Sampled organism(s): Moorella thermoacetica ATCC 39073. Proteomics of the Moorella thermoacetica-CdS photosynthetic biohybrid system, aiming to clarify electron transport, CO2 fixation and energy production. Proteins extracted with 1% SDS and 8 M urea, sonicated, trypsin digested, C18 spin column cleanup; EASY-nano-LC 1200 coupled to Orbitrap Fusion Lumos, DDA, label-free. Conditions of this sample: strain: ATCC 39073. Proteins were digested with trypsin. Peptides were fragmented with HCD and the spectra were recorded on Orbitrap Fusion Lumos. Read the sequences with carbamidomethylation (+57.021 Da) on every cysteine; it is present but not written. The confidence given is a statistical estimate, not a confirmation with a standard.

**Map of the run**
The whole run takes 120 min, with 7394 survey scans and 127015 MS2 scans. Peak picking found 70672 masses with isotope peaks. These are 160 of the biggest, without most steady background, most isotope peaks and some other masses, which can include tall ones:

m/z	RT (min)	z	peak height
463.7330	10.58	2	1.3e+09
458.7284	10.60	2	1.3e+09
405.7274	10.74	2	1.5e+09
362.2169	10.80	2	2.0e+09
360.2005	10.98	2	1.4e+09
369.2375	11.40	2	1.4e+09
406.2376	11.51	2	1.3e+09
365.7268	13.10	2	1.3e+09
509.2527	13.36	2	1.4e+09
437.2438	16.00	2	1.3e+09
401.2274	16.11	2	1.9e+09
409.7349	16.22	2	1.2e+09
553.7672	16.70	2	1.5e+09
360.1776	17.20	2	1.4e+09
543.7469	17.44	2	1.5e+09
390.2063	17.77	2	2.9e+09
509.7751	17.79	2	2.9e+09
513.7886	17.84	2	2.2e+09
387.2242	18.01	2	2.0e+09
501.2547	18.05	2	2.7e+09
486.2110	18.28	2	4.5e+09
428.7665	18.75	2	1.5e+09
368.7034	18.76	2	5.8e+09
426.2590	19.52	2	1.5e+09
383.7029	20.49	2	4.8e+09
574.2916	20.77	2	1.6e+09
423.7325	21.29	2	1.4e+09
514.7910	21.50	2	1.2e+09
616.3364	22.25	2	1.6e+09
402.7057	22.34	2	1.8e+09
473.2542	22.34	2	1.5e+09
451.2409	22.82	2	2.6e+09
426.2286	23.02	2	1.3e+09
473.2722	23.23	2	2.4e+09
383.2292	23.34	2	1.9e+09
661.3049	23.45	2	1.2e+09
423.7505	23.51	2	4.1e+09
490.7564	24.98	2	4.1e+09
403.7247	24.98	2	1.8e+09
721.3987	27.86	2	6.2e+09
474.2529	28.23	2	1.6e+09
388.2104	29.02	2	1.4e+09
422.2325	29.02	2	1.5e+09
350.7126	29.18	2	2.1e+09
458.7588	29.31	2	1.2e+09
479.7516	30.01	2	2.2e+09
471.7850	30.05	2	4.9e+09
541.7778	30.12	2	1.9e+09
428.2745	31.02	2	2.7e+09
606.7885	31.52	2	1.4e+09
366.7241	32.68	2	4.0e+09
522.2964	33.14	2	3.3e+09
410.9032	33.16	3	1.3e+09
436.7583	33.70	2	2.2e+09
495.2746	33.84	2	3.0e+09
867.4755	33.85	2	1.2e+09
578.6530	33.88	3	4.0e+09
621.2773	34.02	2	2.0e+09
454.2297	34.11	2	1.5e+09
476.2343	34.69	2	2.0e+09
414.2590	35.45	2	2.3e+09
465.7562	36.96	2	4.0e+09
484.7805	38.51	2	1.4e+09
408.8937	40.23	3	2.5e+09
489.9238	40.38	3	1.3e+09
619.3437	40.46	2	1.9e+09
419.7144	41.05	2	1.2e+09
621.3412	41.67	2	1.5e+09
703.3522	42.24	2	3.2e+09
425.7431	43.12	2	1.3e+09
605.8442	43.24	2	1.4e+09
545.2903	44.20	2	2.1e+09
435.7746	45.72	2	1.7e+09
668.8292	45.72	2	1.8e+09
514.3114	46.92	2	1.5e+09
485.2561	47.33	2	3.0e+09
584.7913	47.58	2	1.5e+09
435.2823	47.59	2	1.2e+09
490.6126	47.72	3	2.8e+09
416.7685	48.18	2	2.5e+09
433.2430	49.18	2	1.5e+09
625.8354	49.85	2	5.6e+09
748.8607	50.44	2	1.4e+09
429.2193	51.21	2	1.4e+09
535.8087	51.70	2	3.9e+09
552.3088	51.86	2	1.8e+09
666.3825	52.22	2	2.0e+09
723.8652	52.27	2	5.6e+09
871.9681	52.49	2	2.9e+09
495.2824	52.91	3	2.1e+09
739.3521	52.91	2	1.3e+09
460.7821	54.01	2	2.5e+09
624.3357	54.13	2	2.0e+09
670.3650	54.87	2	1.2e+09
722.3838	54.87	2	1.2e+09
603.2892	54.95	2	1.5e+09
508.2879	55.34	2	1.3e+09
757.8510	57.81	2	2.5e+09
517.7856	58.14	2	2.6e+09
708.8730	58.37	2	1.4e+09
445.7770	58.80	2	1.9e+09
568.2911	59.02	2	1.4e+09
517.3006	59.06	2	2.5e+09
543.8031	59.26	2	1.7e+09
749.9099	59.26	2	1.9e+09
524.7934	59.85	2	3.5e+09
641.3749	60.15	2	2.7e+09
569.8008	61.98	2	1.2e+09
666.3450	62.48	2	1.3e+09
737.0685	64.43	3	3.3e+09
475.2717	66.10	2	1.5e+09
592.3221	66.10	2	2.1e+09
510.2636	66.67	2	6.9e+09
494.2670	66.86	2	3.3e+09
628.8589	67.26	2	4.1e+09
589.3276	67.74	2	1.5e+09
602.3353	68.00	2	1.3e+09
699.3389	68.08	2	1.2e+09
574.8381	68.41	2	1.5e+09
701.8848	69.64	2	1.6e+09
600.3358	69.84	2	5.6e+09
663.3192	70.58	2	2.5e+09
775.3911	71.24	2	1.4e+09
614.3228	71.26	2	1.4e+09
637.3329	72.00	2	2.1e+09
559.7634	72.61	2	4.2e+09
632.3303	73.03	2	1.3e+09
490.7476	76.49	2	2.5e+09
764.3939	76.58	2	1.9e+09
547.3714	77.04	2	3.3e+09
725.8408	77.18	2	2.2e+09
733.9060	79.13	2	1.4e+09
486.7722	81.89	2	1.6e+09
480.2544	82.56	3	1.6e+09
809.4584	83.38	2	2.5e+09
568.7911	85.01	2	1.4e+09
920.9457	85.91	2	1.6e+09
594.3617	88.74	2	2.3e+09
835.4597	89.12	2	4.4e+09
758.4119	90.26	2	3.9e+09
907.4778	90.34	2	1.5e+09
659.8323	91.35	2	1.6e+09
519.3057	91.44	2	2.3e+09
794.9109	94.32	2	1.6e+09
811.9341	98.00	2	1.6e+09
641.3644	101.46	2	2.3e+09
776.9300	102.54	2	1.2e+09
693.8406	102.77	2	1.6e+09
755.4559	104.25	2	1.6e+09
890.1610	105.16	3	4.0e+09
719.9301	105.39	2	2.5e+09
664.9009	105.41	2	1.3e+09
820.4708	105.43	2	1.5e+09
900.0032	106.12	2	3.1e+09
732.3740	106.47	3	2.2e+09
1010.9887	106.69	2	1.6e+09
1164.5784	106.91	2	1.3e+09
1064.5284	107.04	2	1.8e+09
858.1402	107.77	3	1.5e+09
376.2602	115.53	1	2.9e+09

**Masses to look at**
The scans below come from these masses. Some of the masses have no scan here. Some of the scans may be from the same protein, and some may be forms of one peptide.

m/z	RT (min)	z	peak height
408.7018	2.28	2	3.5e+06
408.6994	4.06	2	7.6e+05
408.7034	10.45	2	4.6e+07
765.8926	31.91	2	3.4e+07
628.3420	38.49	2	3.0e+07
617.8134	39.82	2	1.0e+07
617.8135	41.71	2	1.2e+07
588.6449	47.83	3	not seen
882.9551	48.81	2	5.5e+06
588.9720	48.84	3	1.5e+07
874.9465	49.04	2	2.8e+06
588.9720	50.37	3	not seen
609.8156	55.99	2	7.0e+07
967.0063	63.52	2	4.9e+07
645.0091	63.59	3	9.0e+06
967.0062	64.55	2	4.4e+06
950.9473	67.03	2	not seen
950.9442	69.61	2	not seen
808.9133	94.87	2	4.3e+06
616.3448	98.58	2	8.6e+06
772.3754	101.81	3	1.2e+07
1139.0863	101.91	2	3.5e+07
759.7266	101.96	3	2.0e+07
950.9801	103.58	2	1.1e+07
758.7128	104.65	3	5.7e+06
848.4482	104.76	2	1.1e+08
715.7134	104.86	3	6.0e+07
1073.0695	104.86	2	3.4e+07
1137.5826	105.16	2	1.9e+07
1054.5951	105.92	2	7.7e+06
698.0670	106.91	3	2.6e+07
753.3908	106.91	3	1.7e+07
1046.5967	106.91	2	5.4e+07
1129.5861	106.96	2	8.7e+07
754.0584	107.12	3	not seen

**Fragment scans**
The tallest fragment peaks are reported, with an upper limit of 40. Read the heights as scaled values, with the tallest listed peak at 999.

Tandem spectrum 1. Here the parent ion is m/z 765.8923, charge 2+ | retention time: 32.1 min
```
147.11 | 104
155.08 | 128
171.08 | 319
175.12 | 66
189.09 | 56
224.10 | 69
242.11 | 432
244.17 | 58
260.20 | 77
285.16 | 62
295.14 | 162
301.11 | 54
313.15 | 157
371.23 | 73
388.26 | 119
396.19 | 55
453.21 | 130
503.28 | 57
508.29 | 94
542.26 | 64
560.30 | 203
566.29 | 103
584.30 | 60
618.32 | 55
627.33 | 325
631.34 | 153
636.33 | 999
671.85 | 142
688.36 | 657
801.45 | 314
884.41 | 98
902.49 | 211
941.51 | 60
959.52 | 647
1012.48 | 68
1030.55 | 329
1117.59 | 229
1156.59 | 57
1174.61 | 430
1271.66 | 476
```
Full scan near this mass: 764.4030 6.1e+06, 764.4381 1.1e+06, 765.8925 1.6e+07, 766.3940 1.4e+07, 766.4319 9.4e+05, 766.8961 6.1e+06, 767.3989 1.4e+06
Fragment ions:
147.11: y1+
155.08: int PG
171.08: b2-H2O+
189.09: b2+
242.11: b3-H2O+
260.20: y2+
301.11: int GDQ
313.15: int SAPG
371.23: y3-NH3+
388.26: y3+
396.19: b5-H2O+
503.28: y4+
560.30: y5+
627.33: y14-H2O++
631.34: y6+
636.33: y14++
671.85: y15++
688.36: y7+
801.45: y8+
902.49: y9+
941.51: y10-H2O+
959.52: y10+
1030.55: y11+
1117.59: y12+
1156.59: y13-H2O+
1174.61: y13+
1271.66: y14+
Possible peptides:
1. TSAPGSAGTLGAGDQIK | 99%

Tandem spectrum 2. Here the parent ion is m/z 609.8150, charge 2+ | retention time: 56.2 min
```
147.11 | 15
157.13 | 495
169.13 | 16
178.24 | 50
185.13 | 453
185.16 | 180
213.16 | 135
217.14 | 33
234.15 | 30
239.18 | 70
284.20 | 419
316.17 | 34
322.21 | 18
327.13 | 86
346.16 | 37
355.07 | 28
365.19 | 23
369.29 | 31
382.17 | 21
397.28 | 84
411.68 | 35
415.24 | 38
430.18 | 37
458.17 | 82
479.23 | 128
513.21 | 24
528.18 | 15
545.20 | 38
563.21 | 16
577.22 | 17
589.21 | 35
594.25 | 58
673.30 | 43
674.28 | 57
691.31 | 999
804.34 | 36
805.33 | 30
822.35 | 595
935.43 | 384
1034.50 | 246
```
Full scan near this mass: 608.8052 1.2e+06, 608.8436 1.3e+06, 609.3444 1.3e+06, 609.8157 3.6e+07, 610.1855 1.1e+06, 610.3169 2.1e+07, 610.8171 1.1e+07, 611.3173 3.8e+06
Fragment ions:
147.11: y1+
157.13: a2+
185.13: b2+
185.16: int IV-CO
213.16: int IV
234.15: y2+
284.20: b3+
327.13: int PDN
346.16: y6++
365.19: y3+
369.29: a4+
397.28: b4+
411.68: y7++
458.17: int MPDN
479.23: y4+
545.20: int PDNMS
577.22: y5-NH3+
594.25: y5+
673.30: y6-H2O+
674.28: y6-NH3+
691.31: y6+
804.34: y7-H2O+
805.33: y7-NH3+
822.35: y7+
935.43: y8+
1034.50: y9+
Possible peptides:
1. AIVIMPDNMSK | 99%

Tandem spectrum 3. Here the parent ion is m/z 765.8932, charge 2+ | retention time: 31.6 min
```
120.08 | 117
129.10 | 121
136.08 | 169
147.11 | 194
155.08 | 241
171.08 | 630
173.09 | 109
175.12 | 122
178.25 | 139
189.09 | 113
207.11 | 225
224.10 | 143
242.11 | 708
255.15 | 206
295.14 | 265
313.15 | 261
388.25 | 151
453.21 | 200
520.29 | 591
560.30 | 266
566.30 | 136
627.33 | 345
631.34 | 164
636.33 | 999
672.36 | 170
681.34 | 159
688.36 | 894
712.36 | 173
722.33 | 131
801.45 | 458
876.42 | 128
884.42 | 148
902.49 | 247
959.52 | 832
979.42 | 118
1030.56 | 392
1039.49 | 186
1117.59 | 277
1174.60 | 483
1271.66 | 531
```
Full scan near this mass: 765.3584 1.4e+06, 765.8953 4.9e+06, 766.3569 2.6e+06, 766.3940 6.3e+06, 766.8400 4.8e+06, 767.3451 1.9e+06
Same precursor as scan 1 and at about the same time. Shared peaks include that scan's y8+, y9+, y10+, y11+, y12+, y13+, y14+ and y14++.
Fragment ions:
129.10: y1-H2O+
147.11: y1+
155.08: int PG
171.08: b2-H2O+
189.09: b2+
242.11: b3-H2O+
313.15: int SAPG
388.25: y3+
560.30: y5+
627.33: y14-H2O++
631.34: y6+
636.33: y14++
688.36: y7+
801.45: y8+
902.49: y9+
959.52: y10+
1030.56: y11+
1117.59: y12+
1174.60: y13+
1271.66: y14+
Possible peptides:
1. TSAPGSAGTLGAGDQIK | 99%

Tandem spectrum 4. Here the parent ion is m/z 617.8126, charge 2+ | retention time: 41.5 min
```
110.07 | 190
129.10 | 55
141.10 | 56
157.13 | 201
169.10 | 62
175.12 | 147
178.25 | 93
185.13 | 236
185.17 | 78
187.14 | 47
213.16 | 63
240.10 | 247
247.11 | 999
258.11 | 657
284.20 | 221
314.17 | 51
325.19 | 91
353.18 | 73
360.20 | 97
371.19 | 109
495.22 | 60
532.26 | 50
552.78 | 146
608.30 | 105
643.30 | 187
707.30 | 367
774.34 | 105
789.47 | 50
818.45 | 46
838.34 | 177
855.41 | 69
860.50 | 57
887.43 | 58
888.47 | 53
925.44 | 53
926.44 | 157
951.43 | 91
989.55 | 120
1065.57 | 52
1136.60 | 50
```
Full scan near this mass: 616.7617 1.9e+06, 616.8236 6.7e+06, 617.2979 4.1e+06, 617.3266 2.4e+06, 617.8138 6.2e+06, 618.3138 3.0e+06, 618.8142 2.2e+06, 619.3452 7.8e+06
Compared with scan 2, this peptide measures about 16.00 Da heavier. The peaks in common include that scan's b2+ and b3+. Shifted by that mass: that scan's y4+ to 495.22, y6+ to 707.30, y7+ to 838.34, y8+ to 951.43.
Fragment ions:
129.10: y1-H2O+
157.13: a2+
185.13: b2+
284.20: b3+
495.22: y4+
643.30: y6-CH4SO+
707.30: y6+
774.34: y7-CH4SO+
838.34: y7+
887.43: y8-CH4SO+
951.43: y8+
Possible peptides:
1. AIVIMPDNM[Oxidation]SK | 99%

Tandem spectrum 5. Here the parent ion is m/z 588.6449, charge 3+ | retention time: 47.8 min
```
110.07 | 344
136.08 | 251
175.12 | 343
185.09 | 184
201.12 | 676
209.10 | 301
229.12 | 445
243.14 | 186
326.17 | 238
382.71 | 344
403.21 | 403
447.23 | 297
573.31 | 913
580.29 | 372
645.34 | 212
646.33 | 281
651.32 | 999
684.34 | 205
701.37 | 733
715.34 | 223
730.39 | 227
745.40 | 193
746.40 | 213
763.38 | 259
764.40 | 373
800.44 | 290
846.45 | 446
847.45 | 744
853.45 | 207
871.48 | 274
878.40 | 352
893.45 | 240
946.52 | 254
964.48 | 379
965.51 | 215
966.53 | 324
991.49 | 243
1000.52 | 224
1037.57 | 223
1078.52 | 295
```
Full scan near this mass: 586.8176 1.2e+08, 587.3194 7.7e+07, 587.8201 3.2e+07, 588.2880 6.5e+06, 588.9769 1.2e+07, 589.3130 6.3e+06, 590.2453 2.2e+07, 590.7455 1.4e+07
Fragment ions:
110.07: imm(H)
175.12: y1+
201.12: int VT
243.14: int IE
326.17: b7++
382.71: b8++
403.21: y4+
447.23: b9++
573.31: y6+
580.29: b6+
651.32: b7+
684.34: y7-NH3+
701.37: y7+
746.40: b8-H2O+
764.40: b8+
800.44: y8+
871.48: y9+
893.45: b9+
964.48: b10+
1000.52: y10+
Possible peptides:
1. HVTGNAAIEAVQGIGNGR | 99%

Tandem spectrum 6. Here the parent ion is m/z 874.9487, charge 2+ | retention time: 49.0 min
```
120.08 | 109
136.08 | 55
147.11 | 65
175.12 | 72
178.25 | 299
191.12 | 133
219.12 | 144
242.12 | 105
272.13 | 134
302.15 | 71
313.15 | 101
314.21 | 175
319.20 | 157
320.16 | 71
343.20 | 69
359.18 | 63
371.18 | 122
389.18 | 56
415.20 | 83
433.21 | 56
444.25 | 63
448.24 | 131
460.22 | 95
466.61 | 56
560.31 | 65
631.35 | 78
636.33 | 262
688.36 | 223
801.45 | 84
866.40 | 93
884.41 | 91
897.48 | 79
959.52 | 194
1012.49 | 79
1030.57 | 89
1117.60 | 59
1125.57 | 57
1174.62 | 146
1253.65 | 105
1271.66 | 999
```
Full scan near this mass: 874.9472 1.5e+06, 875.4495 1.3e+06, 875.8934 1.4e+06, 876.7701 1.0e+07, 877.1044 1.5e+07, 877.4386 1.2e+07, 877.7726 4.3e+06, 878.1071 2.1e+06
Relative to scan 3, the neutral mass is about 218.11 Da heavier. Recurring here: that scan's y7+, y8+, y10+, y11+, y12+, y13+, y14+ and y14++.
Fragment ions:
120.08: imm(F)
147.11: y1+
191.12: a2+
219.12: b2+
242.12: int PGS
302.15: b3-H2O+
313.15: int SAPG
320.16: b3+
343.20: int AGTL
389.18: b4-H2O+
460.22: b5-H2O+
560.31: y5+
631.35: y6+
636.33: y14++
688.36: y7+
801.45: y8+
959.52: y10+
1030.57: y11+
1117.60: y12+
1174.62: y13+
1253.65: y14-H2O+
1271.66: y14+
Possible peptides:
1. AFTSAPGSAGTLGAGDQIK | 99%

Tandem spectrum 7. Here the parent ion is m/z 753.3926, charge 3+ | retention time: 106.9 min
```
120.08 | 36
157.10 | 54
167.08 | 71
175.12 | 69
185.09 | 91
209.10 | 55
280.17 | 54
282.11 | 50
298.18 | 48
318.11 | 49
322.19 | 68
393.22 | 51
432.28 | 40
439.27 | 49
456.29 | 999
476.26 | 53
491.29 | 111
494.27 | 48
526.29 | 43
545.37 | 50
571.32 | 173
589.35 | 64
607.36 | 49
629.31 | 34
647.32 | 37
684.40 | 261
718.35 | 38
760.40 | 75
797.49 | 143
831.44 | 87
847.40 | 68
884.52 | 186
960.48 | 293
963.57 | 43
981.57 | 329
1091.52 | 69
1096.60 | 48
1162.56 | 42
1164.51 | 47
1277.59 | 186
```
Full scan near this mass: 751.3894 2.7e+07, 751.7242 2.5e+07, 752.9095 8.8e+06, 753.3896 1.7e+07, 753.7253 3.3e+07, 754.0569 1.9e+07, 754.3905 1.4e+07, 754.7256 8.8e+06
Fragment ions:
120.08: imm(F)
157.10: int PS-CO
167.08: int PS-H2O
175.12: y1+
185.09: int PS
280.17: int PSL-H2O
298.18: int PSL
318.11: int MAD
439.27: y4-NH3+
456.29: y4+
491.29: y9++
494.27: b5-H2O+
526.29: int PSLID
571.32: y5+
647.32: int PFGPTF
684.40: y6+
760.40: b7+
797.49: y7+
831.44: b8+
884.52: y8+
960.48: b9+
963.57: y9-H2O+
981.57: y9+
1091.52: b10+
1096.60: y10+
1162.56: b11+
1277.59: b12+
Possible peptides:
1. IPFGPTFAEMADPSLIDPALR | 99%

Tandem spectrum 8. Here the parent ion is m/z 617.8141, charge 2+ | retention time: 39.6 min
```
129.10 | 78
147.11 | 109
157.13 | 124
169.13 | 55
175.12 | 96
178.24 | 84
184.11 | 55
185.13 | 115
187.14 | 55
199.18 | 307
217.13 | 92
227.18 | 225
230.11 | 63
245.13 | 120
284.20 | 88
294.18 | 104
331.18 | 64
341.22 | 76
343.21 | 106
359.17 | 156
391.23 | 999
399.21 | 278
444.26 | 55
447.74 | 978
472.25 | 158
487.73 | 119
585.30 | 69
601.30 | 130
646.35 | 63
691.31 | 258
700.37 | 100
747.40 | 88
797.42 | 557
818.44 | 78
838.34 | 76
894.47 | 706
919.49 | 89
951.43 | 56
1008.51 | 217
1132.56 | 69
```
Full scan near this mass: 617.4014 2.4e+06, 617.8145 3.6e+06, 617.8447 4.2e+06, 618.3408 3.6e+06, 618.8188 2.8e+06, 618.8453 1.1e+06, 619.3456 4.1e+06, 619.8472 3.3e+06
The same precursor as scan 4, but 2 min earlier. A modification may sit on another residue here, which would move the fragments between the two sites. The peaks in common include that scan's b2+, b3+, y7+ and y8+.
Fragment ions:
129.10: y1-H2O+
147.11: y1+
157.13: a2+
185.13: b2+
284.20: b3+
691.31: y6+
838.34: y7+
951.43: y8+
Possible peptides:
1. AIVIM[Oxidation]PDNMSK | 90%
Likely also present: LLNPPVEEPAR/2 at m/z 617.84, with y1+ 175.12, b2+ 227.18, b3+ 341.22, y3+ 343.21, y4+ 472.25, y5+ 601.30, y6+ 700.37, y7+ 797.42, y8+ 894.47, y9+ 1008.51

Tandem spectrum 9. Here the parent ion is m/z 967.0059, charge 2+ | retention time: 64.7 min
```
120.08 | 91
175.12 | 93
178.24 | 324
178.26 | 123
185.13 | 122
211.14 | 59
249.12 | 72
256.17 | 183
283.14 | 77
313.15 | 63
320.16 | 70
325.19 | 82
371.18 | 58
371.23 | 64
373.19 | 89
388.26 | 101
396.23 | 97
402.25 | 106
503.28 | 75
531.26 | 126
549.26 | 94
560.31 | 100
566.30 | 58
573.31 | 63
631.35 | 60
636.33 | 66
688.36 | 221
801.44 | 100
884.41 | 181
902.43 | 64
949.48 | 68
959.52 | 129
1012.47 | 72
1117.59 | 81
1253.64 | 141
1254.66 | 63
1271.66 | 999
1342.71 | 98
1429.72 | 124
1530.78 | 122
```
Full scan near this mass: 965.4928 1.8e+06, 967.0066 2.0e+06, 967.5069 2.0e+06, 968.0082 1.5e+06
Compared with scan 6, the neutral mass is about 184.11 Da heavier. Shared peaks include that scan's y5+, y6+, y7+, y8+, y10+, y12+, y14+ and y14++.
Fragment ions:
120.08: imm(F)
185.13: b2+
249.12: int FT
256.17: b3+
313.15: int SAPG
320.16: int AFT
371.23: y3-NH3+
388.26: y3+
503.28: y4+
560.31: y5+
631.35: y6+
636.33: y14++
688.36: y7+
801.44: y8+
959.52: y10+
1117.59: y12+
1253.64: y14-H2O+
1271.66: y14+
1342.71: y15+
1429.72: y16+
1530.78: y17+
Possible peptides:
1. IAAFTSAPGSAGTLGAGDQIK | 99%

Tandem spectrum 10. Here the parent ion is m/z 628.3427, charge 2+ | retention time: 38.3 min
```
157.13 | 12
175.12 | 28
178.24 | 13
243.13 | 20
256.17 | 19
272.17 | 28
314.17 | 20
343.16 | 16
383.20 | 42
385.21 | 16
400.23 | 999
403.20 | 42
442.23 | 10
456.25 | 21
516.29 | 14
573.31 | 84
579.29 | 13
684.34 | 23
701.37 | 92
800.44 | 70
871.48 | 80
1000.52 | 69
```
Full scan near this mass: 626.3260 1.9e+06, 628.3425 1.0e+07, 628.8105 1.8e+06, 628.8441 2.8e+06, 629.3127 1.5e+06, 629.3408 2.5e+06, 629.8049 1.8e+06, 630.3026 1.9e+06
Compared with scan 5, this peptide measures about 508.24 Da lighter. Shared peaks include scan 5's y1+, y4+, y6+, y7+, y8+, y9+ and y10+. Shifted by that mass: scan 5's b8+ to 256.17 (b3+ here), b9+ to 385.21 (b4+ here), b10+ to 456.25 (b5+ here).
Fragment ions:
175.12: y1+
256.17: b3+
314.17: int AIE
385.21: b4+
403.20: y4+
456.25: b5+
516.29: y5+
573.31: y6+
684.34: y7-NH3+
701.37: y7+
800.44: y8+
871.48: y9+
1000.52: y10+
Possible peptides:
1. AAIEAVQGIGNGR | 99%

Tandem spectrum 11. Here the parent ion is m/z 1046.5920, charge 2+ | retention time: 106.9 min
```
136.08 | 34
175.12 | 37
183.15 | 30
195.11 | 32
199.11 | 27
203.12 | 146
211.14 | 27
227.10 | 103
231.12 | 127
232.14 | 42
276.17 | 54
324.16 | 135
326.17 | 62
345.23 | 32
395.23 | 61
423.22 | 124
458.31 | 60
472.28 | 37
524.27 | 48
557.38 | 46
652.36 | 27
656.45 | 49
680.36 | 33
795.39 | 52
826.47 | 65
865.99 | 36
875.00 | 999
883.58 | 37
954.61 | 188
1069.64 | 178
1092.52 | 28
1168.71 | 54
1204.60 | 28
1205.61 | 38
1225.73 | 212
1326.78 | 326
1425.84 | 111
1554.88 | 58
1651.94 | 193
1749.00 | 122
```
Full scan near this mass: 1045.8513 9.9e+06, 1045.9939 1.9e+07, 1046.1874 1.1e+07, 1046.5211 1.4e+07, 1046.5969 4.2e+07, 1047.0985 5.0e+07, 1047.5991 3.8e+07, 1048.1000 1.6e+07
Fragment ions:
175.12: y1+
183.15: int LP-CO
195.11: int PP
199.11: int PE-CO
203.12: a2+
211.14: int LP
227.10: int PE
231.12: b2+
232.14: y2+
324.16: int PPE
345.23: y3+
423.22: int PPEV
458.31: y4+
524.27: int PPEVT
557.38: y5+
656.45: y6+
826.47: y16++
865.99: y17-H2O++
875.00: y17++
883.58: y8+
954.61: y9+
1069.64: y10+
1168.71: y11+
1225.73: y12+
1326.78: y13+
1425.84: y14+
1554.88: y15+
1651.94: y16+
1749.00: y17+
Possible peptides:
1. MVLPPEVTGVDANIVVLLGR | 99%

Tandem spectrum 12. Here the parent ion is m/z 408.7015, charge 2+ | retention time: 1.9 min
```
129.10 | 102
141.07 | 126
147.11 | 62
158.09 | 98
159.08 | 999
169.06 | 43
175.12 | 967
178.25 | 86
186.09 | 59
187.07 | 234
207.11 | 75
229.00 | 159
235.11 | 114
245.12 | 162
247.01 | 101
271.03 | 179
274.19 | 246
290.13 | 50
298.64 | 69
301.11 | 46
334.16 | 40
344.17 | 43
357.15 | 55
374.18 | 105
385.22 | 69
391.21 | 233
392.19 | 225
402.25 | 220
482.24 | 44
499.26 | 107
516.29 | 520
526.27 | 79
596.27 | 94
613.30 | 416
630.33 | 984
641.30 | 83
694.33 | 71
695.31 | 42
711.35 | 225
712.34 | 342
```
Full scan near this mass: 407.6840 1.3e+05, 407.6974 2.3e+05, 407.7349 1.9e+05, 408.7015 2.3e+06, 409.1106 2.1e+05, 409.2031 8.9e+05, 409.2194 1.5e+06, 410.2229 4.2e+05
Fragment ions:
158.09: y1-NH3+
159.08: a2+
169.06: b2-H2O+
175.12: y1+
186.09: int AN
187.07: b2+
274.19: y2+
301.11: b3+
357.15: int NNQ
385.22: y3-NH3+
402.25: y3+
499.26: y4-NH3+
516.29: y4+
613.30: y5-NH3+
630.33: y5+
Possible peptides:
1. DANNQVR | 99%

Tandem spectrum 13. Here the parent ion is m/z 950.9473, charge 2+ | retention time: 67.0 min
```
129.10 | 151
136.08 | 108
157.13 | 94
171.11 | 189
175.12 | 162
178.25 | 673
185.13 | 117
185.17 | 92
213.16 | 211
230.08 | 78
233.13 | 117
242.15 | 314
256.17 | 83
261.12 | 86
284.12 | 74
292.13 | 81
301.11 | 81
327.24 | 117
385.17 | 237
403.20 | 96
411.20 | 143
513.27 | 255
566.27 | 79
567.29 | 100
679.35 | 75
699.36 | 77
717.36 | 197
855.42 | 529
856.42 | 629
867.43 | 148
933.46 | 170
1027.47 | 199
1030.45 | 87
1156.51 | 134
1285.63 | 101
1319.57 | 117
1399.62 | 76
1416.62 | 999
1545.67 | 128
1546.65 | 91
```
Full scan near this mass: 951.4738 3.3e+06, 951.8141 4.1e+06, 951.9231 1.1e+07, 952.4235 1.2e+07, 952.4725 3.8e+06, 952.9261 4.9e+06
Fragment ions:
136.08: imm(Y)
157.13: int AL-CO
171.11: b2+
175.12: y1+
185.13: int AL
233.13: int PY-CO
242.15: b3+
256.17: int AAL
261.12: int PY
403.20: y4+
566.27: y5+
679.35: y6+
855.42: b8-H2O+
856.42: b8-H2O+ M+1
867.43: y8+
1027.47: y9+
1156.51: y10+
1319.57: y11+
1416.62: y12+
1545.67: y13+
Possible peptides:
1. VAALEPYECSTLYNGGR selected as M+1 | 99%

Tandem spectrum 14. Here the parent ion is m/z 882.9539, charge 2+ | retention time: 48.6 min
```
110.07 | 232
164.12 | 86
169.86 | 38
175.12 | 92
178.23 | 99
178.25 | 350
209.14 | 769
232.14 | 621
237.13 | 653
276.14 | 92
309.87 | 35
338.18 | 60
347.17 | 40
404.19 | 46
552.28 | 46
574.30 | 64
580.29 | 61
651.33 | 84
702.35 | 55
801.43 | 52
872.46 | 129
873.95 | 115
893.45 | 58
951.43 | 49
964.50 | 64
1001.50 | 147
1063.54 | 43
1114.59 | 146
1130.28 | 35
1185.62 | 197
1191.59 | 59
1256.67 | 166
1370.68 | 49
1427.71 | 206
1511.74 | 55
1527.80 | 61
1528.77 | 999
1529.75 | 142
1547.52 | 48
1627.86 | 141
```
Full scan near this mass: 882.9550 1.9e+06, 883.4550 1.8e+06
Against scan 5, the neutral mass is about 0.98 Da heavier. The peaks in common include that scan's b6+, b7+, b9+, b10+ and y1+. Moved by the same mass: that scan's y4+ to 404.19, y6+ to 574.30, y7+ to 702.35, y8+ to 801.43, y9+ to 872.46.
Fragment ions:
110.07: imm(H)
175.12: y1+
209.14: a2+
232.14: y2+
237.13: b2+
338.18: b3+
347.17: y3+
404.19: y4+
574.30: y6+
580.29: b6+
651.33: b7+
702.35: y7+
801.43: y8+
872.46: y9+
873.95: p-H2O++
893.45: b9+
964.50: b10+
1001.50: y10+
1063.54: b11+
1114.59: y11+
1185.62: y12+
1191.59: b12+
1256.67: y13+
1370.68: y14+
1427.71: y15+
1511.74: y16-NH3+
1528.77: y16+
1627.86: y17+
Possible peptides:
1. HVTGNAAIEAVQGIGN[Deamidated]GR | 99%

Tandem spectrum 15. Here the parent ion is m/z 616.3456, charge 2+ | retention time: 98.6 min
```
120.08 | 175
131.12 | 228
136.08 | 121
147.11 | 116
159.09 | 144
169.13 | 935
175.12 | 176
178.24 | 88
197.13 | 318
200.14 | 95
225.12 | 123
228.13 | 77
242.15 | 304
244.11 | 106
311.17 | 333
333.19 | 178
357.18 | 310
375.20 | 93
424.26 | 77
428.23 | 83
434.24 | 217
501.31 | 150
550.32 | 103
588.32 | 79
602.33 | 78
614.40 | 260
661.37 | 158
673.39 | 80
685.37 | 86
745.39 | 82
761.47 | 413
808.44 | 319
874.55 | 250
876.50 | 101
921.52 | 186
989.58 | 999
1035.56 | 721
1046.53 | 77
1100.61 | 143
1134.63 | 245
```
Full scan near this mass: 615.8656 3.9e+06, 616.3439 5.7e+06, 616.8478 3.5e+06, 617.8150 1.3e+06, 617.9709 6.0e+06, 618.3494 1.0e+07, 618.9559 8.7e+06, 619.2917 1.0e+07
Fragment ions:
120.08: imm(F)
147.11: y1+
159.09: imm(W)
169.13: a2+
197.13: b2+
200.14: int NL-CO
228.13: int NL
311.17: b3+
333.19: y2+
375.20: int NLF
424.26: b4+
434.24: y3+
661.37: y5+
685.37: b6+
808.44: y6+
921.52: y7+
1035.56: y8+
1134.63: y9+
Possible peptides:
1. PVNLFNITWK | 99%

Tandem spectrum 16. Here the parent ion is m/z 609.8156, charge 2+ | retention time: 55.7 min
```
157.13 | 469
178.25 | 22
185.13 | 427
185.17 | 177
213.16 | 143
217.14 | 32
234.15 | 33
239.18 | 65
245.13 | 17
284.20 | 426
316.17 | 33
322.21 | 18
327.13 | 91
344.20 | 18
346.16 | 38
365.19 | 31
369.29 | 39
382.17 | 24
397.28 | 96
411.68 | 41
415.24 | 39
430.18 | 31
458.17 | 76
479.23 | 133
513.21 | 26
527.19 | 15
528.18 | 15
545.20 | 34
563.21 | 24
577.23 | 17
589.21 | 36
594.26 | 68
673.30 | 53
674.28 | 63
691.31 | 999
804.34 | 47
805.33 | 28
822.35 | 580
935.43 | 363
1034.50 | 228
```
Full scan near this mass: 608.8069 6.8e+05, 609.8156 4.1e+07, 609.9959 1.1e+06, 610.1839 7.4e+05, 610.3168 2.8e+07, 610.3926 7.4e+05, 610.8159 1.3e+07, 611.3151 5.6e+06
The same precursor as scan 2. Shared peaks include scan 2's y4+, y5+, y6+, y6++, y7+, y7++, y8+ and y9+.
Fragment ions:
157.13: a2+
185.13: b2+
185.17: int IV-CO
213.16: int IV
217.14: int IM-CO
234.15: y2+
245.13: int IM
284.20: b3+
327.13: int PDN
344.20: int VIM
346.16: y6++
365.19: y3+
369.29: a4+
397.28: b4+
411.68: y7++
458.17: int MPDN
479.23: y4+
545.20: int PDNMS
577.23: y5-NH3+
594.26: y5+
673.30: y6-H2O+
674.28: y6-NH3+
691.31: y6+
804.34: y7-H2O+
805.33: y7-NH3+
822.35: y7+
935.43: y8+
1034.50: y9+
Possible peptides:
1. AIVIMPDNMSK | 99%

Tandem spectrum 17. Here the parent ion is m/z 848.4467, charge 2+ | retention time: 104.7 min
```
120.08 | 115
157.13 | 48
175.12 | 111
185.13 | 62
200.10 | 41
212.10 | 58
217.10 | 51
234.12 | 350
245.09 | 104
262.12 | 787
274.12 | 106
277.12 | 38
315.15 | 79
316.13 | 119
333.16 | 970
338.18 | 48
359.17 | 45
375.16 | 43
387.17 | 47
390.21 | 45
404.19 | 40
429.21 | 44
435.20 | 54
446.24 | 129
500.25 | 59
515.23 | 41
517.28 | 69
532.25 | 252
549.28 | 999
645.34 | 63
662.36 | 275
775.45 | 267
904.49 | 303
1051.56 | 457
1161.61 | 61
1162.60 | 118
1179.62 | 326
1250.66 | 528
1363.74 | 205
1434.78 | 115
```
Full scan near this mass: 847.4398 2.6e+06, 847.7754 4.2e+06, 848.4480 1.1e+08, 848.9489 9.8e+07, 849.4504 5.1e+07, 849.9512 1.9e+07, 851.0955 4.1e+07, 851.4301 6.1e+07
Fragment ions:
120.08: imm(F)
157.13: int AL-CO
175.12: y1+
185.13: int AL
200.10: int AQ
212.10: int PN
234.12: a2+
245.09: b2-NH3+
262.12: b2+
277.12: int FE
315.15: b3-H2O+
316.13: b3-NH3+
333.16: b3+
338.18: y2+
375.16: int PNY
390.21: int FEL
429.21: b4-NH3+
435.20: y3-NH3+
446.24: b4+
500.25: b5-NH3+
517.28: b5+
532.25: y4-NH3+
549.28: y4+
645.34: b6+
662.36: y5+
775.45: y6+
904.49: y7+
1051.56: y8+
1161.61: y9-H2O+
1162.60: y9-NH3+
1179.62: y9+
1250.66: y10+
1363.74: y11+
1434.78: y12+
Possible peptides:
1. NFALAQFELLPNYR | 99%

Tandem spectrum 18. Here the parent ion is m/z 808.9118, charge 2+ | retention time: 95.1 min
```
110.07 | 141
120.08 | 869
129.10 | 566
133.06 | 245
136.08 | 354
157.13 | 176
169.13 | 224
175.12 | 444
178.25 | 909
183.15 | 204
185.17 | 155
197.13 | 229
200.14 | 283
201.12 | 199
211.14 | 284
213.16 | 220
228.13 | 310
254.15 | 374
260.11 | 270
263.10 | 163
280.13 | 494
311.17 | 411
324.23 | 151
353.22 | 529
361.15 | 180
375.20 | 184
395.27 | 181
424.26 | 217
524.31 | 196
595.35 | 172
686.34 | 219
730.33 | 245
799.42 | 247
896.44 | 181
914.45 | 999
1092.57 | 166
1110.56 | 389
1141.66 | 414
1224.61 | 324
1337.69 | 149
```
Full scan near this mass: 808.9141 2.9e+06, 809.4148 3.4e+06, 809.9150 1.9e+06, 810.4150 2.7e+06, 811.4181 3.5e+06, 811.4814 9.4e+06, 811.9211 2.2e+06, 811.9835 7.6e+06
Fragment ions:
120.08: imm(F)
133.06: y1+
157.13: a2+
263.10: y2-NH3+
280.13: y2+
311.17: int PVN
375.20: y3-H2O+
424.26: b4-H2O+
799.42: b7+
896.44: b8-H2O+
914.45: b8+
1224.61: b11+
1337.69: b12+
Possible peptides:
1. ALKEDELDPVNLFN | 99%

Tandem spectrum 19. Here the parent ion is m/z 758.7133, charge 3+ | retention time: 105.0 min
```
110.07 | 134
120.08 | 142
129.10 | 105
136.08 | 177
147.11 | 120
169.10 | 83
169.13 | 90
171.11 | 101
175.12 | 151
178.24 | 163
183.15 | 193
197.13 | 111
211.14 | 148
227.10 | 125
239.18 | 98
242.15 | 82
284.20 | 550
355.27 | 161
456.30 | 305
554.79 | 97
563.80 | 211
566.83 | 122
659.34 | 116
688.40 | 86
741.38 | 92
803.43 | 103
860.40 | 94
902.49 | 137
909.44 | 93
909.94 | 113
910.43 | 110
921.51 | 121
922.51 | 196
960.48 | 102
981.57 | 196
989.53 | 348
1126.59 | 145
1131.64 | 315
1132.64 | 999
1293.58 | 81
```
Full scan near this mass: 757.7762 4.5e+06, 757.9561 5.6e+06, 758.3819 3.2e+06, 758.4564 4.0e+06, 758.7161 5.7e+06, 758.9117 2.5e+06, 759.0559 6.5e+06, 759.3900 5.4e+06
Relative to scan 7, this peptide measures about 15.96 Da heavier. The peaks in common include that scan's b9+, y1+, y4+ and y9+. Moved by the same mass: scan 7's b12+ to 1293.58.
Fragment ions:
120.08: imm(F)
175.12: y1+
183.15: a2+
211.14: b2+
456.30: y4+
960.48: b9+
981.57: y9+
1293.58: b12+
Possible peptides:
1. IPFGPTFAEM[Oxidation]ADPSLIDPALR | 60%
2. other | 40%

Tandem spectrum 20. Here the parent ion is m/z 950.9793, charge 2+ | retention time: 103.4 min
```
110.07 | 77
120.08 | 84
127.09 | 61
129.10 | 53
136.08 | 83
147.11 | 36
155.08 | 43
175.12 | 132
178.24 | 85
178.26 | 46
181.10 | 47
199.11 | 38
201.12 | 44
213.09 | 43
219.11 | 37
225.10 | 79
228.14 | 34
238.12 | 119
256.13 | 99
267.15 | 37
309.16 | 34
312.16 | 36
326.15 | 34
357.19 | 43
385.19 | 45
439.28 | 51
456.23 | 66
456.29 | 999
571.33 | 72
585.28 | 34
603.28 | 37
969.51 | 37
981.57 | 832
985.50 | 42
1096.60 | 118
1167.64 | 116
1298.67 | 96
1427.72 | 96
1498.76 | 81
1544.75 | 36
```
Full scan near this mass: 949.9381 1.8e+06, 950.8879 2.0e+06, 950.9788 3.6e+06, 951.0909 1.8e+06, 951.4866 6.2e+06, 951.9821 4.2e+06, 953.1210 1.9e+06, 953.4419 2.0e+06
Against scan 7, the neutral mass is about 357.21 Da lighter. Shared peaks include scan 7's y1+, y4+, y9+ and y10+. Moved by the same mass: scan 7's b9+ to 603.28 (b6+ here).
Fragment ions:
120.08: imm(F)
127.09: a2+
155.08: b2+
175.12: y1+
181.10: int PT-H2O
199.11: int PT
201.12: int SL
213.09: int DP
219.11: int FA
228.14: a3+
238.12: b3-H2O+
256.13: b3+
385.19: b4-H2O+
456.23: b5-H2O+
456.29: y4+
603.28: b6+
981.57: y9+
1096.60: y10+
1167.64: y11+
1298.67: y12+
1427.72: y13+
1498.76: y14+
Possible peptides:
1. GPTFAEMADPSLIDPALR | 99%

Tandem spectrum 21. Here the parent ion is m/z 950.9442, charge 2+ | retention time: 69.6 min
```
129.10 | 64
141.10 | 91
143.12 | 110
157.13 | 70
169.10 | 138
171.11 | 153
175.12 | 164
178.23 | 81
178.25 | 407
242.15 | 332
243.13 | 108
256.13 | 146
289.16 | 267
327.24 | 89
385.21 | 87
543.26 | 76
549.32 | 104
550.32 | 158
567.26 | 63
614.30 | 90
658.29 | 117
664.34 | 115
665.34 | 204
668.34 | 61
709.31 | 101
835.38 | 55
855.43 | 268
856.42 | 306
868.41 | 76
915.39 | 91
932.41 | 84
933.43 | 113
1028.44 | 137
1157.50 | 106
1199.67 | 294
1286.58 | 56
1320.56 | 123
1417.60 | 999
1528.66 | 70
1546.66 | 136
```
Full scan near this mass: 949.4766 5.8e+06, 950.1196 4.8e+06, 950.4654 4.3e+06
Fragment ions:
143.12: a2+
171.11: b2+
175.12: y1+
242.15: b3+
243.13: int LE
289.16: y3+
385.21: int AALE
567.26: y5+
709.31: y12++
855.43: b8-H2O+
868.41: y8+
1028.44: y9+
1157.50: y10+
1320.56: y11+
1417.60: y12+
1528.66: y13-H2O+
1546.66: y13+
Possible peptides:
1. VAALEPYECSTLYN[Deamidated]GGR | 98%

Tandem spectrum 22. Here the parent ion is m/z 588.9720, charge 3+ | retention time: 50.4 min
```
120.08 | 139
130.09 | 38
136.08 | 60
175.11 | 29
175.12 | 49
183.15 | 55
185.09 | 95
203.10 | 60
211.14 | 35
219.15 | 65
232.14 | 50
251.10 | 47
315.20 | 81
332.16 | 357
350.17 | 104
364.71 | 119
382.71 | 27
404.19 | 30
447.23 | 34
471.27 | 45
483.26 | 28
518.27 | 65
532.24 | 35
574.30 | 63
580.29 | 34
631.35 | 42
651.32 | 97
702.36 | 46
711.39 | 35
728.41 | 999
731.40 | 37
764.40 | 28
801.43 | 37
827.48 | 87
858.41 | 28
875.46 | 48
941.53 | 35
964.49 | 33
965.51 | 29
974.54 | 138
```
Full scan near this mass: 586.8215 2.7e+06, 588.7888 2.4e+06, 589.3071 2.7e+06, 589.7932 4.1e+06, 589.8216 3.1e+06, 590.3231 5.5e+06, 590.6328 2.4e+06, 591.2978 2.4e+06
Same neutral mass as scan 14, in a different charge state, but 2 min later. Shared peaks include scan 14's b7+, b10+, y1+, y2+, y4+, y6+, y7+ and y8+.
Fragment ions:
175.12: y1+
232.14: y2+
382.71: b8++
404.19: y4+
447.23: b9++
574.30: y6+
580.29: b6+
651.32: b7+
702.36: y7+
764.40: b8+
801.43: y8+
964.49: b10+
Possible peptides:
1. HVTGNAAIEAVQGIGN[Deamidated]GR | 95%

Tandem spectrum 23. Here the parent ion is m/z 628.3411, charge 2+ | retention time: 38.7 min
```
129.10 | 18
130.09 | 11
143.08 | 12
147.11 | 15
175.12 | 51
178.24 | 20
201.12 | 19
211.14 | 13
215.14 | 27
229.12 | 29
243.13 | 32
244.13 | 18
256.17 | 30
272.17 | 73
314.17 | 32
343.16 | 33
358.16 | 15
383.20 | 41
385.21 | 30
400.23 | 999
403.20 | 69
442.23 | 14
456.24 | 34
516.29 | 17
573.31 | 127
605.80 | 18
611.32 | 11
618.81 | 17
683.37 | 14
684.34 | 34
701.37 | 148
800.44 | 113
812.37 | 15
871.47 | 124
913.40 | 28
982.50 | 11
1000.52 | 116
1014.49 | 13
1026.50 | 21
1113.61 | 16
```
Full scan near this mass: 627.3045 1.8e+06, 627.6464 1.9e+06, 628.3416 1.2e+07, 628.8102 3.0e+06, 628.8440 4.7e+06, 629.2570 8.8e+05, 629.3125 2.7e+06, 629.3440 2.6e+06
Same precursor as scan 10 and at about the same time. The peaks in common include that scan's y1+, y4+, y5+, y6+, y7+, y8+, y9+ and y10+.
Fragment ions:
143.08: b2+
175.12: y1+
256.17: b3+
314.17: int AIE
385.21: b4+
403.20: y4+
456.24: b5+
516.29: y5+
573.31: y6+
683.37: b7+
684.34: y7-NH3+
701.37: y7+
800.44: y8+
871.47: y9+
982.50: y10-H2O+
1000.52: y10+
1113.61: y11+
Possible peptides:
1. AAIEAVQGIGNGR | 99%

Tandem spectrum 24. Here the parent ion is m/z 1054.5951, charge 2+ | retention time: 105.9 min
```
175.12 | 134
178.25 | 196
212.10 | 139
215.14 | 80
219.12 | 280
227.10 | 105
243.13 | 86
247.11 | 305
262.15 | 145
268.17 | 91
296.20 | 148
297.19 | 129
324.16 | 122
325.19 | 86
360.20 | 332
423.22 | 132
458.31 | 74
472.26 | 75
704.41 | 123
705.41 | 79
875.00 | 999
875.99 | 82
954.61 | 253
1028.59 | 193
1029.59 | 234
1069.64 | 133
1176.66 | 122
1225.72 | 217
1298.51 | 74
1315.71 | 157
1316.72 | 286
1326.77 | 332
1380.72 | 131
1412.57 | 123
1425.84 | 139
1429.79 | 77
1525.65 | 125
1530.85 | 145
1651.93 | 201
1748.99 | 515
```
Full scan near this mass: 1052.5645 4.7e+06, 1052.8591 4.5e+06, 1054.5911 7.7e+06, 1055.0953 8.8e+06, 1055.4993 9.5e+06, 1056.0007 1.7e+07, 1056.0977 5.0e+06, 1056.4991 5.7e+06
Relative to scan 11, the neutral mass is about 16.01 Da heavier. The peaks in common include that scan's y9+, y10+, y12+, y13+, y14+, y16+, y17+ and y17++.
Fragment ions:
175.12: y1+
219.12: a2+
227.10: int PE
247.11: b2+
296.20: b3-CH4SO+
324.16: int PPE
360.20: b3+
423.22: int PPEV
458.31: y4+
704.41: y14-H2O++
875.00: y17++
954.61: y9+
1069.64: y10+
1225.72: y12+
1326.77: y13+
1425.84: y14+
1651.93: y16+
1748.99: y17+
Possible peptides:
1. M[Oxidation]VLPPEVTGVDANIVVLLGR | 99%

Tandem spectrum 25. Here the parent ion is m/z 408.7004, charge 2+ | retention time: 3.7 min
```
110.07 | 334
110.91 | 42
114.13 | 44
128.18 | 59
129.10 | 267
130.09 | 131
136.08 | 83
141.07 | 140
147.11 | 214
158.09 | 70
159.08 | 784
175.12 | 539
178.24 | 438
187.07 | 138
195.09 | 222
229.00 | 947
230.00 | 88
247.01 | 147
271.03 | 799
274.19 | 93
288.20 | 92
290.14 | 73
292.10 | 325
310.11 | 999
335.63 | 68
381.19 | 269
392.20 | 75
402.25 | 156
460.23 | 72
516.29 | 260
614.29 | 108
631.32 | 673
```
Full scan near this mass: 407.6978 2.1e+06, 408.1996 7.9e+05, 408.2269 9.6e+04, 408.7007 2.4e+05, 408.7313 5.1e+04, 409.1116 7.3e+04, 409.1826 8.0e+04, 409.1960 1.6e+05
The same precursor as scan 12, but 2 min later. The peaks in common include scan 12's b2+, y1+, y2+, y3+ and y4+.
Fragment ions:
158.09: y1-NH3+
159.08: a2+
175.12: y1+
187.07: b2+
274.19: y2+
402.25: y3+
516.29: y4+
Possible peptides:
1. DANNQVR | 99%

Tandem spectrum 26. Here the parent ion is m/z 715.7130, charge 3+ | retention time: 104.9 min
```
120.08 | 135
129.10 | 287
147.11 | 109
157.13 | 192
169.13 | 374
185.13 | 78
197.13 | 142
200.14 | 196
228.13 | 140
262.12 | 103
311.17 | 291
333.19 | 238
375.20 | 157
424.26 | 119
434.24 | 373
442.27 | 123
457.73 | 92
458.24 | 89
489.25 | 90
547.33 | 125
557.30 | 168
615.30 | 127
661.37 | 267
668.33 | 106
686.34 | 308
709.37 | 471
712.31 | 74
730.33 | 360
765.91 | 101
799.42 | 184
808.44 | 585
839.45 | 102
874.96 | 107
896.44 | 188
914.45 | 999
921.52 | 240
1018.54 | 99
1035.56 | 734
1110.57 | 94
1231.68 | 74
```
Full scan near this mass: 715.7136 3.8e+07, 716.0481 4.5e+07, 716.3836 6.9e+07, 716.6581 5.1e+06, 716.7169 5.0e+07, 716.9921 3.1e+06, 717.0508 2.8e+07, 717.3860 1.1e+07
Relative to scan 18, this peptide measures about 528.31 Da heavier. Shared peaks include that scan's b7+ and b8+. Moved by the same mass: scan 18's y1+ to 661.37 (y5+ here), y2+ to 808.44 (y6+ here).
Fragment ions:
120.08: imm(F)
129.10: y1-H2O+
147.11: y1+
157.13: a2+
169.13: int PV-CO
185.13: b2+
197.13: int PV
200.14: int NL-CO
228.13: int NL
262.12: int FN
311.17: int PVN
333.19: y2+
375.20: int NLF
424.26: b4-H2O+
434.24: y3+
442.27: b4+
457.73: b8++
489.25: int NLFN
547.33: y4+
557.30: b5+
661.37: y5+
668.33: b6-H2O+
686.34: b6+
799.42: b7+
808.44: y6+
896.44: b8-H2O+
914.45: b8+
921.52: y7+
1018.54: y8-NH3+
1035.56: y8+
1110.57: b10+
1231.68: y10+
Possible peptides:
1. ALKEDELDPVNLFNITWK | 99%

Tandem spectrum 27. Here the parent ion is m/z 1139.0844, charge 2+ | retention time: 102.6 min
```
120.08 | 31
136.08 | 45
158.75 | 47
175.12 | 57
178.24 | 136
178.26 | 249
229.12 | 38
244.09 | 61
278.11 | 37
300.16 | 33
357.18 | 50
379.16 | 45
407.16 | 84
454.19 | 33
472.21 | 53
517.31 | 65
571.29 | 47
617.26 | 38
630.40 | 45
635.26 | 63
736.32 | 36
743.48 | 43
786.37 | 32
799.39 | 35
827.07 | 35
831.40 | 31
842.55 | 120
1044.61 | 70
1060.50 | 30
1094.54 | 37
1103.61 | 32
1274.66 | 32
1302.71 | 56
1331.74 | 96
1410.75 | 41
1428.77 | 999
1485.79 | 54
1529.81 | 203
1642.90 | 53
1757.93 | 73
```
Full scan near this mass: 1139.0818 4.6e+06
Fragment ions:
136.08: imm(Y)
175.12: y1+
229.12: int LD
244.09: int GGE
278.11: b3+
300.16: int GEL
357.18: int GGEL
379.16: a4+
407.16: b4+
472.21: int PGTES
517.31: y4+
617.26: b6-H2O+
630.40: y5+
635.26: b6+
743.48: y6+
831.40: b8-H2O+
842.55: y7+
1044.61: y9+
1331.74: y12+
1410.75: y13-H2O+
1428.77: y13+
1529.81: y14+
1642.90: y15+
1757.93: y16+
Possible peptides:
1. YGGELDLTPGTESDVILTLQR | 99%

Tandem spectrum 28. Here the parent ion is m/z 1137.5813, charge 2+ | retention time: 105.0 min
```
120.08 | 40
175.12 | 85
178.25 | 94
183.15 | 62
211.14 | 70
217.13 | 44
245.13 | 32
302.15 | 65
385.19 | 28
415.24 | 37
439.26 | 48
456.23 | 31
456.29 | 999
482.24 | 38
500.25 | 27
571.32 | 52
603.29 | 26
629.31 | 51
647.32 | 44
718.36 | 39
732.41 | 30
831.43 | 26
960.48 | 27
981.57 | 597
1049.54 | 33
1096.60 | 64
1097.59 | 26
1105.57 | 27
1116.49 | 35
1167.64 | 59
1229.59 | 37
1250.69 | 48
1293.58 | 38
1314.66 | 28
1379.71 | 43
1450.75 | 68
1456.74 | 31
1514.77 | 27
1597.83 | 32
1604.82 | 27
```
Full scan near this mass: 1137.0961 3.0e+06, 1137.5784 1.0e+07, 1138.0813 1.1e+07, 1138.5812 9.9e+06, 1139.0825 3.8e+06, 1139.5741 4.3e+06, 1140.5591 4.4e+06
Against scan 7, this peptide measures about 15.99 Da heavier. The peaks in common include that scan's b8+, b9+, y1+, y4+, y5+, y9+ and y10+. Moved by the same mass: scan 7's b12+ to 1293.58.
Fragment ions:
120.08: imm(F)
175.12: y1+
183.15: a2+
211.14: b2+
217.13: int PF-CO
245.13: int PF
302.15: int PFG
415.24: b4+
439.26: y4-NH3+
456.29: y4+
500.25: int PFGPT
571.32: y5+
647.32: int PFGPTF
831.43: b8+
960.48: b9+
981.57: y9+
1096.60: y10+
1167.64: y11+
1293.58: b12+
1314.66: y12+
1450.75: y14-CH4SO+
1514.77: y14+
1597.83: y15-CH4SO+
Possible peptides:
1. IPFGPTFAEM[Oxidation]ADPSLIDPALR | 99%

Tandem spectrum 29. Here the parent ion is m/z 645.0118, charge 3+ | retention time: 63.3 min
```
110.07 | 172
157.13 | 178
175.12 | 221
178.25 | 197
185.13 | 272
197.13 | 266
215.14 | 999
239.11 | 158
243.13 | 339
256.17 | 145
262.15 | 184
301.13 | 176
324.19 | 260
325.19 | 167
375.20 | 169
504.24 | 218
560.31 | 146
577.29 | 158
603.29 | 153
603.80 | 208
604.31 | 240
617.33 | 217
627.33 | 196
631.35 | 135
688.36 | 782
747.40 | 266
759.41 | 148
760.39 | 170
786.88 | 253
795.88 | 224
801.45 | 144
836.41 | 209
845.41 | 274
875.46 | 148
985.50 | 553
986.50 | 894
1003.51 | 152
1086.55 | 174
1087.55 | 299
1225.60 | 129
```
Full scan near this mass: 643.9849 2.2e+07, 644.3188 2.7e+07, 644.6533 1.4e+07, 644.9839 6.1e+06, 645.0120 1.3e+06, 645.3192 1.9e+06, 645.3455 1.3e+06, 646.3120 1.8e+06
Same neutral mass as scan 9, in a different charge state. The peaks in common include scan 9's b2+, b3+, y5+, y6+, y7+ and y8+.
Fragment ions:
157.13: a2+
185.13: b2+
256.17: b3+
560.31: y5+
627.33: y14-H2O++
631.35: y6+
688.36: y7+
759.41: b8+
801.45: y8+
Possible peptides:
1. IAAFTSAPGSAGTLGAGDQIK | 90%
Likely also present: EIVAMYHTPEAALEAER/3 at m/z 643.98, with y1+ 175.12, b2+ 243.13, y3+ 375.20, y4+ 504.24, y5+ 617.33, y9+ 985.50, y10+ 1086.55

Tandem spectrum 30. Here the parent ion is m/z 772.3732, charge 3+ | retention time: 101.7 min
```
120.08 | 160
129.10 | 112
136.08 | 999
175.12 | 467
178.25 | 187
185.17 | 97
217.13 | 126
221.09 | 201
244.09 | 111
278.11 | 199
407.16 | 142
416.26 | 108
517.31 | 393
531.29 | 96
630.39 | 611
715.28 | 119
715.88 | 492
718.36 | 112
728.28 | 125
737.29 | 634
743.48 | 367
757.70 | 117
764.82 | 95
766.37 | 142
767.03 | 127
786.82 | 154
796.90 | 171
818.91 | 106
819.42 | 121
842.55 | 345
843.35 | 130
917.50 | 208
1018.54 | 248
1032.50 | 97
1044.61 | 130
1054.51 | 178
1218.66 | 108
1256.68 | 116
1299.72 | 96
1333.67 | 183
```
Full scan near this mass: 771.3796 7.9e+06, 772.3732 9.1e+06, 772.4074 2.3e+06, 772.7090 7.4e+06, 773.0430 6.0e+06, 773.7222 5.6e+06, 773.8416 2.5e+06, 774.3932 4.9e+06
Against scan 27, this peptide measures about 37.94 Da heavier. Shared peaks include that scan's b3+, b4+, y1+, y4+, y5+, y6+, y7+ and y9+.
Fragment ions:
136.08: imm(Y)
175.12: y1+
221.09: b2+
244.09: int GGE
278.11: b3+
407.16: b4+
416.26: y3+
517.31: y4+
630.39: y5+
743.48: y6+
766.37: p-H2O+++
842.55: y7+
1044.61: y9+
Possible peptides:
1. YGGELDLTPGTESDVILTLQR, carrying a calcium ion in place of two protons (+37.947 Da) at an undetermined site | 90%

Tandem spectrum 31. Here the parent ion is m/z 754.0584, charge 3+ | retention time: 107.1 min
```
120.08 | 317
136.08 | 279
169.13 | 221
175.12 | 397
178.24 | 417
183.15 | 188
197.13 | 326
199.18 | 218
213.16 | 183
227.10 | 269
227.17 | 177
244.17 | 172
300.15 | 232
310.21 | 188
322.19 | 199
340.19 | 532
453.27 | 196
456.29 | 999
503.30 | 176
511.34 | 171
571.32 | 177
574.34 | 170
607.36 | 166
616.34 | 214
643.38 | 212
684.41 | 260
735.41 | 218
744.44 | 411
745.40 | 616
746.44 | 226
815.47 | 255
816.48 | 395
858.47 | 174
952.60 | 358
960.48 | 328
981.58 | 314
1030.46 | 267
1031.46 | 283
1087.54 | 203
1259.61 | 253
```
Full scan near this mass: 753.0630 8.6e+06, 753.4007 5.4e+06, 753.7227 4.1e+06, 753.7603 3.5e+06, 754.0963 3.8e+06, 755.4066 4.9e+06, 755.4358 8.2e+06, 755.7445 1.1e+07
Fragment ions:
120.08: imm(F)
175.12: y1+
183.15: a2+
456.29: y4+
571.32: y5+
684.41: y6+
960.48: b9+
981.58: y9+
Possible peptides:
1. IPFGPTFAEMADPSLIDPALR selected as M+2 | 90%

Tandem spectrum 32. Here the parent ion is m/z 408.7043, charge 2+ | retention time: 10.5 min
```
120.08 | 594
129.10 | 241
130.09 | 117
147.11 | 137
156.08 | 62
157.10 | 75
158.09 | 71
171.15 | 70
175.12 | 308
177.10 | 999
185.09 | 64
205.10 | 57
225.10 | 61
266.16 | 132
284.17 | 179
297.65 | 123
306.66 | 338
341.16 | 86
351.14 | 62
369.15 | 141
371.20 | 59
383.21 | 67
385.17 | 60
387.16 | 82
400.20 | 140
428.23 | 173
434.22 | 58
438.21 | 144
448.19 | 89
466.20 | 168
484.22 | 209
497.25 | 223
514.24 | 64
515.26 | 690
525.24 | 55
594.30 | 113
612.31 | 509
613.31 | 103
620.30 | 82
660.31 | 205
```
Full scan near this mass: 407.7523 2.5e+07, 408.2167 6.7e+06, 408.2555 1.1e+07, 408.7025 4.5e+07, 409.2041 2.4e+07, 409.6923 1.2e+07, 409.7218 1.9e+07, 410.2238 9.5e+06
Fragment ions:
120.08: imm(F)
129.10: y1-H2O+
130.09: y1-NH3+
147.11: y1+
157.10: int PS-CO
177.10: a2+
185.09: int PS
205.10: b2+
225.10: int SH
266.16: y2-H2O+
284.17: y2+
297.65: y6-H2O++
306.66: y6++
369.15: int SGSH
371.20: y3+
428.23: y4+
466.20: int PSGSH
497.25: y5-H2O+
515.26: y5+
594.30: y6-H2O+
612.31: y6+
Possible peptides:
1. GFPSGSHK | 98%

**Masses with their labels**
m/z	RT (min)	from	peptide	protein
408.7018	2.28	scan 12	DANNQVR	Pyridoxal-5'-phosphate-dependent enzyme, beta subunit (Q2RGZ3)
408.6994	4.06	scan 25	DANNQVR	Pyridoxal-5'-phosphate-dependent enzyme, beta subunit (Q2RGZ3)
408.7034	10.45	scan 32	GFPSGSHK	Pyridoxal-5'-phosphate-dependent enzyme, beta subunit (Q2RGZ3)
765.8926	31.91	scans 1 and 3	TSAPGSAGTLGAGDQIK	Pyridoxal-5'-phosphate-dependent enzyme, beta subunit (Q2RGZ3)
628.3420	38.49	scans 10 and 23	AAIEAVQGIGNGR	Pyridoxal-5'-phosphate-dependent enzyme, beta subunit (Q2RGZ3)
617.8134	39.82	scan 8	AIVIM[Oxidation]PDNMSK	Pyridoxal-5'-phosphate-dependent enzyme, beta subunit (Q2RGZ3)
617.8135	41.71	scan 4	AIVIMPDNM[Oxidation]SK	Pyridoxal-5'-phosphate-dependent enzyme, beta subunit (Q2RGZ3)
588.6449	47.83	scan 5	HVTGNAAIEAVQGIGNGR	Pyridoxal-5'-phosphate-dependent enzyme, beta subunit (Q2RGZ3)
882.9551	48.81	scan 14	HVTGNAAIEAVQGIGN[Deamidated]GR	Pyridoxal-5'-phosphate-dependent enzyme, beta subunit (Q2RGZ3)
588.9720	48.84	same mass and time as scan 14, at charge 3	HVTGNAAIEAVQGIGN[Deamidated]GR	Pyridoxal-5'-phosphate-dependent enzyme, beta subunit (Q2RGZ3)
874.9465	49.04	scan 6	AFTSAPGSAGTLGAGDQIK	Pyridoxal-5'-phosphate-dependent enzyme, beta subunit (Q2RGZ3)
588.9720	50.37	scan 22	HVTGNAAIEAVQGIGN[Deamidated]GR	Pyridoxal-5'-phosphate-dependent enzyme, beta subunit (Q2RGZ3)
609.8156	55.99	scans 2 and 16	AIVIMPDNMSK	Pyridoxal-5'-phosphate-dependent enzyme, beta subunit (Q2RGZ3)
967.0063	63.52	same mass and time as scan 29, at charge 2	IAAFTSAPGSAGTLGAGDQIK	Pyridoxal-5'-phosphate-dependent enzyme, beta subunit (Q2RGZ3)
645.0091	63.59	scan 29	IAAFTSAPGSAGTLGAGDQIK	Pyridoxal-5'-phosphate-dependent enzyme, beta subunit (Q2RGZ3)
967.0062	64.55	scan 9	IAAFTSAPGSAGTLGAGDQIK	Pyridoxal-5'-phosphate-dependent enzyme, beta subunit (Q2RGZ3)
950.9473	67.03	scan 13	VAALEPYECSTLYNGGR selected as M+1	Pyridoxal-5'-phosphate-dependent enzyme, beta subunit (Q2RGZ3)
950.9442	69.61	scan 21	VAALEPYECSTLYN[Deamidated]GGR	Pyridoxal-5'-phosphate-dependent enzyme, beta subunit (Q2RGZ3)
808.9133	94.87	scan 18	ALKEDELDPVNLFN	Pyridoxal-5'-phosphate-dependent enzyme, beta subunit (Q2RGZ3)
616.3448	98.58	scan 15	PVNLFNITWK	Pyridoxal-5'-phosphate-dependent enzyme, beta subunit (Q2RGZ3)
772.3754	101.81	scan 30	YGGELDLTPGTESDVILTLQR + a calcium ion in place of two protons (+37.947 Da) (site open)	Pyridoxal-5'-phosphate-dependent enzyme, beta subunit (Q2RGZ3)
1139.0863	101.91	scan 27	YGGELDLTPGTESDVILTLQR	Pyridoxal-5'-phosphate-dependent enzyme, beta subunit (Q2RGZ3)
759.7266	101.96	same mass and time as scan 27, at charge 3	YGGELDLTPGTESDVILTLQR	Pyridoxal-5'-phosphate-dependent enzyme, beta subunit (Q2RGZ3)
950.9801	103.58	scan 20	GPTFAEMADPSLIDPALR	Pyridoxal-5'-phosphate-dependent enzyme, beta subunit (Q2RGZ3)
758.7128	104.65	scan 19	IPFGPTFAEM[Oxidation]ADPSLIDPALR (uncertain)	Pyridoxal-5'-phosphate-dependent enzyme, beta subunit (Q2RGZ3), if the peptide is right
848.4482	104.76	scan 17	NFALAQFELLPNYR	Pyridoxal-5'-phosphate-dependent enzyme, beta subunit (Q2RGZ3)
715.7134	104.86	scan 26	ALKEDELDPVNLFNITWK	Pyridoxal-5'-phosphate-dependent enzyme, beta subunit (Q2RGZ3)
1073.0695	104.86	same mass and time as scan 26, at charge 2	ALKEDELDPVNLFNITWK	Pyridoxal-5'-phosphate-dependent enzyme, beta subunit (Q2RGZ3)
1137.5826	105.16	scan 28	IPFGPTFAEM[Oxidation]ADPSLIDPALR	Pyridoxal-5'-phosphate-dependent enzyme, beta subunit (Q2RGZ3)
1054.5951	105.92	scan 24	M[Oxidation]VLPPEVTGVDANIVVLLGR	Pyridoxal-5'-phosphate-dependent enzyme, beta subunit (Q2RGZ3)
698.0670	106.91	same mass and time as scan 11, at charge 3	MVLPPEVTGVDANIVVLLGR	Pyridoxal-5'-phosphate-dependent enzyme, beta subunit (Q2RGZ3)
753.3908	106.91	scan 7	IPFGPTFAEMADPSLIDPALR	Pyridoxal-5'-phosphate-dependent enzyme, beta subunit (Q2RGZ3)
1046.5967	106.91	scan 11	MVLPPEVTGVDANIVVLLGR	Pyridoxal-5'-phosphate-dependent enzyme, beta subunit (Q2RGZ3)
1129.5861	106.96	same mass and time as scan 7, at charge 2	IPFGPTFAEMADPSLIDPALR	Pyridoxal-5'-phosphate-dependent enzyme, beta subunit (Q2RGZ3)
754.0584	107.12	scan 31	IPFGPTFAEMADPSLIDPALR selected as M+2	Pyridoxal-5'-phosphate-dependent enzyme, beta subunit (Q2RGZ3)

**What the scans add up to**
- Scans 1, 2, 3, 4, 5, 6, 7, 8, 9, 10, 11, 12, 13, 14, 15, 16, 17, 18, 20, 21, 22, 23, 24, 25, 26, 27, 28, 29, 30, 31 and 32: 17 peptides of Pyridoxal-5'-phosphate-dependent enzyme, beta subunit (Moth_2000, Q2RGZ3). These scans cover residues 5-25, 31-55, 57-84, 131-141, 150-170, 180-193, 197-235 and 243-259 of its 452 residues. Scan 19 may belong here too.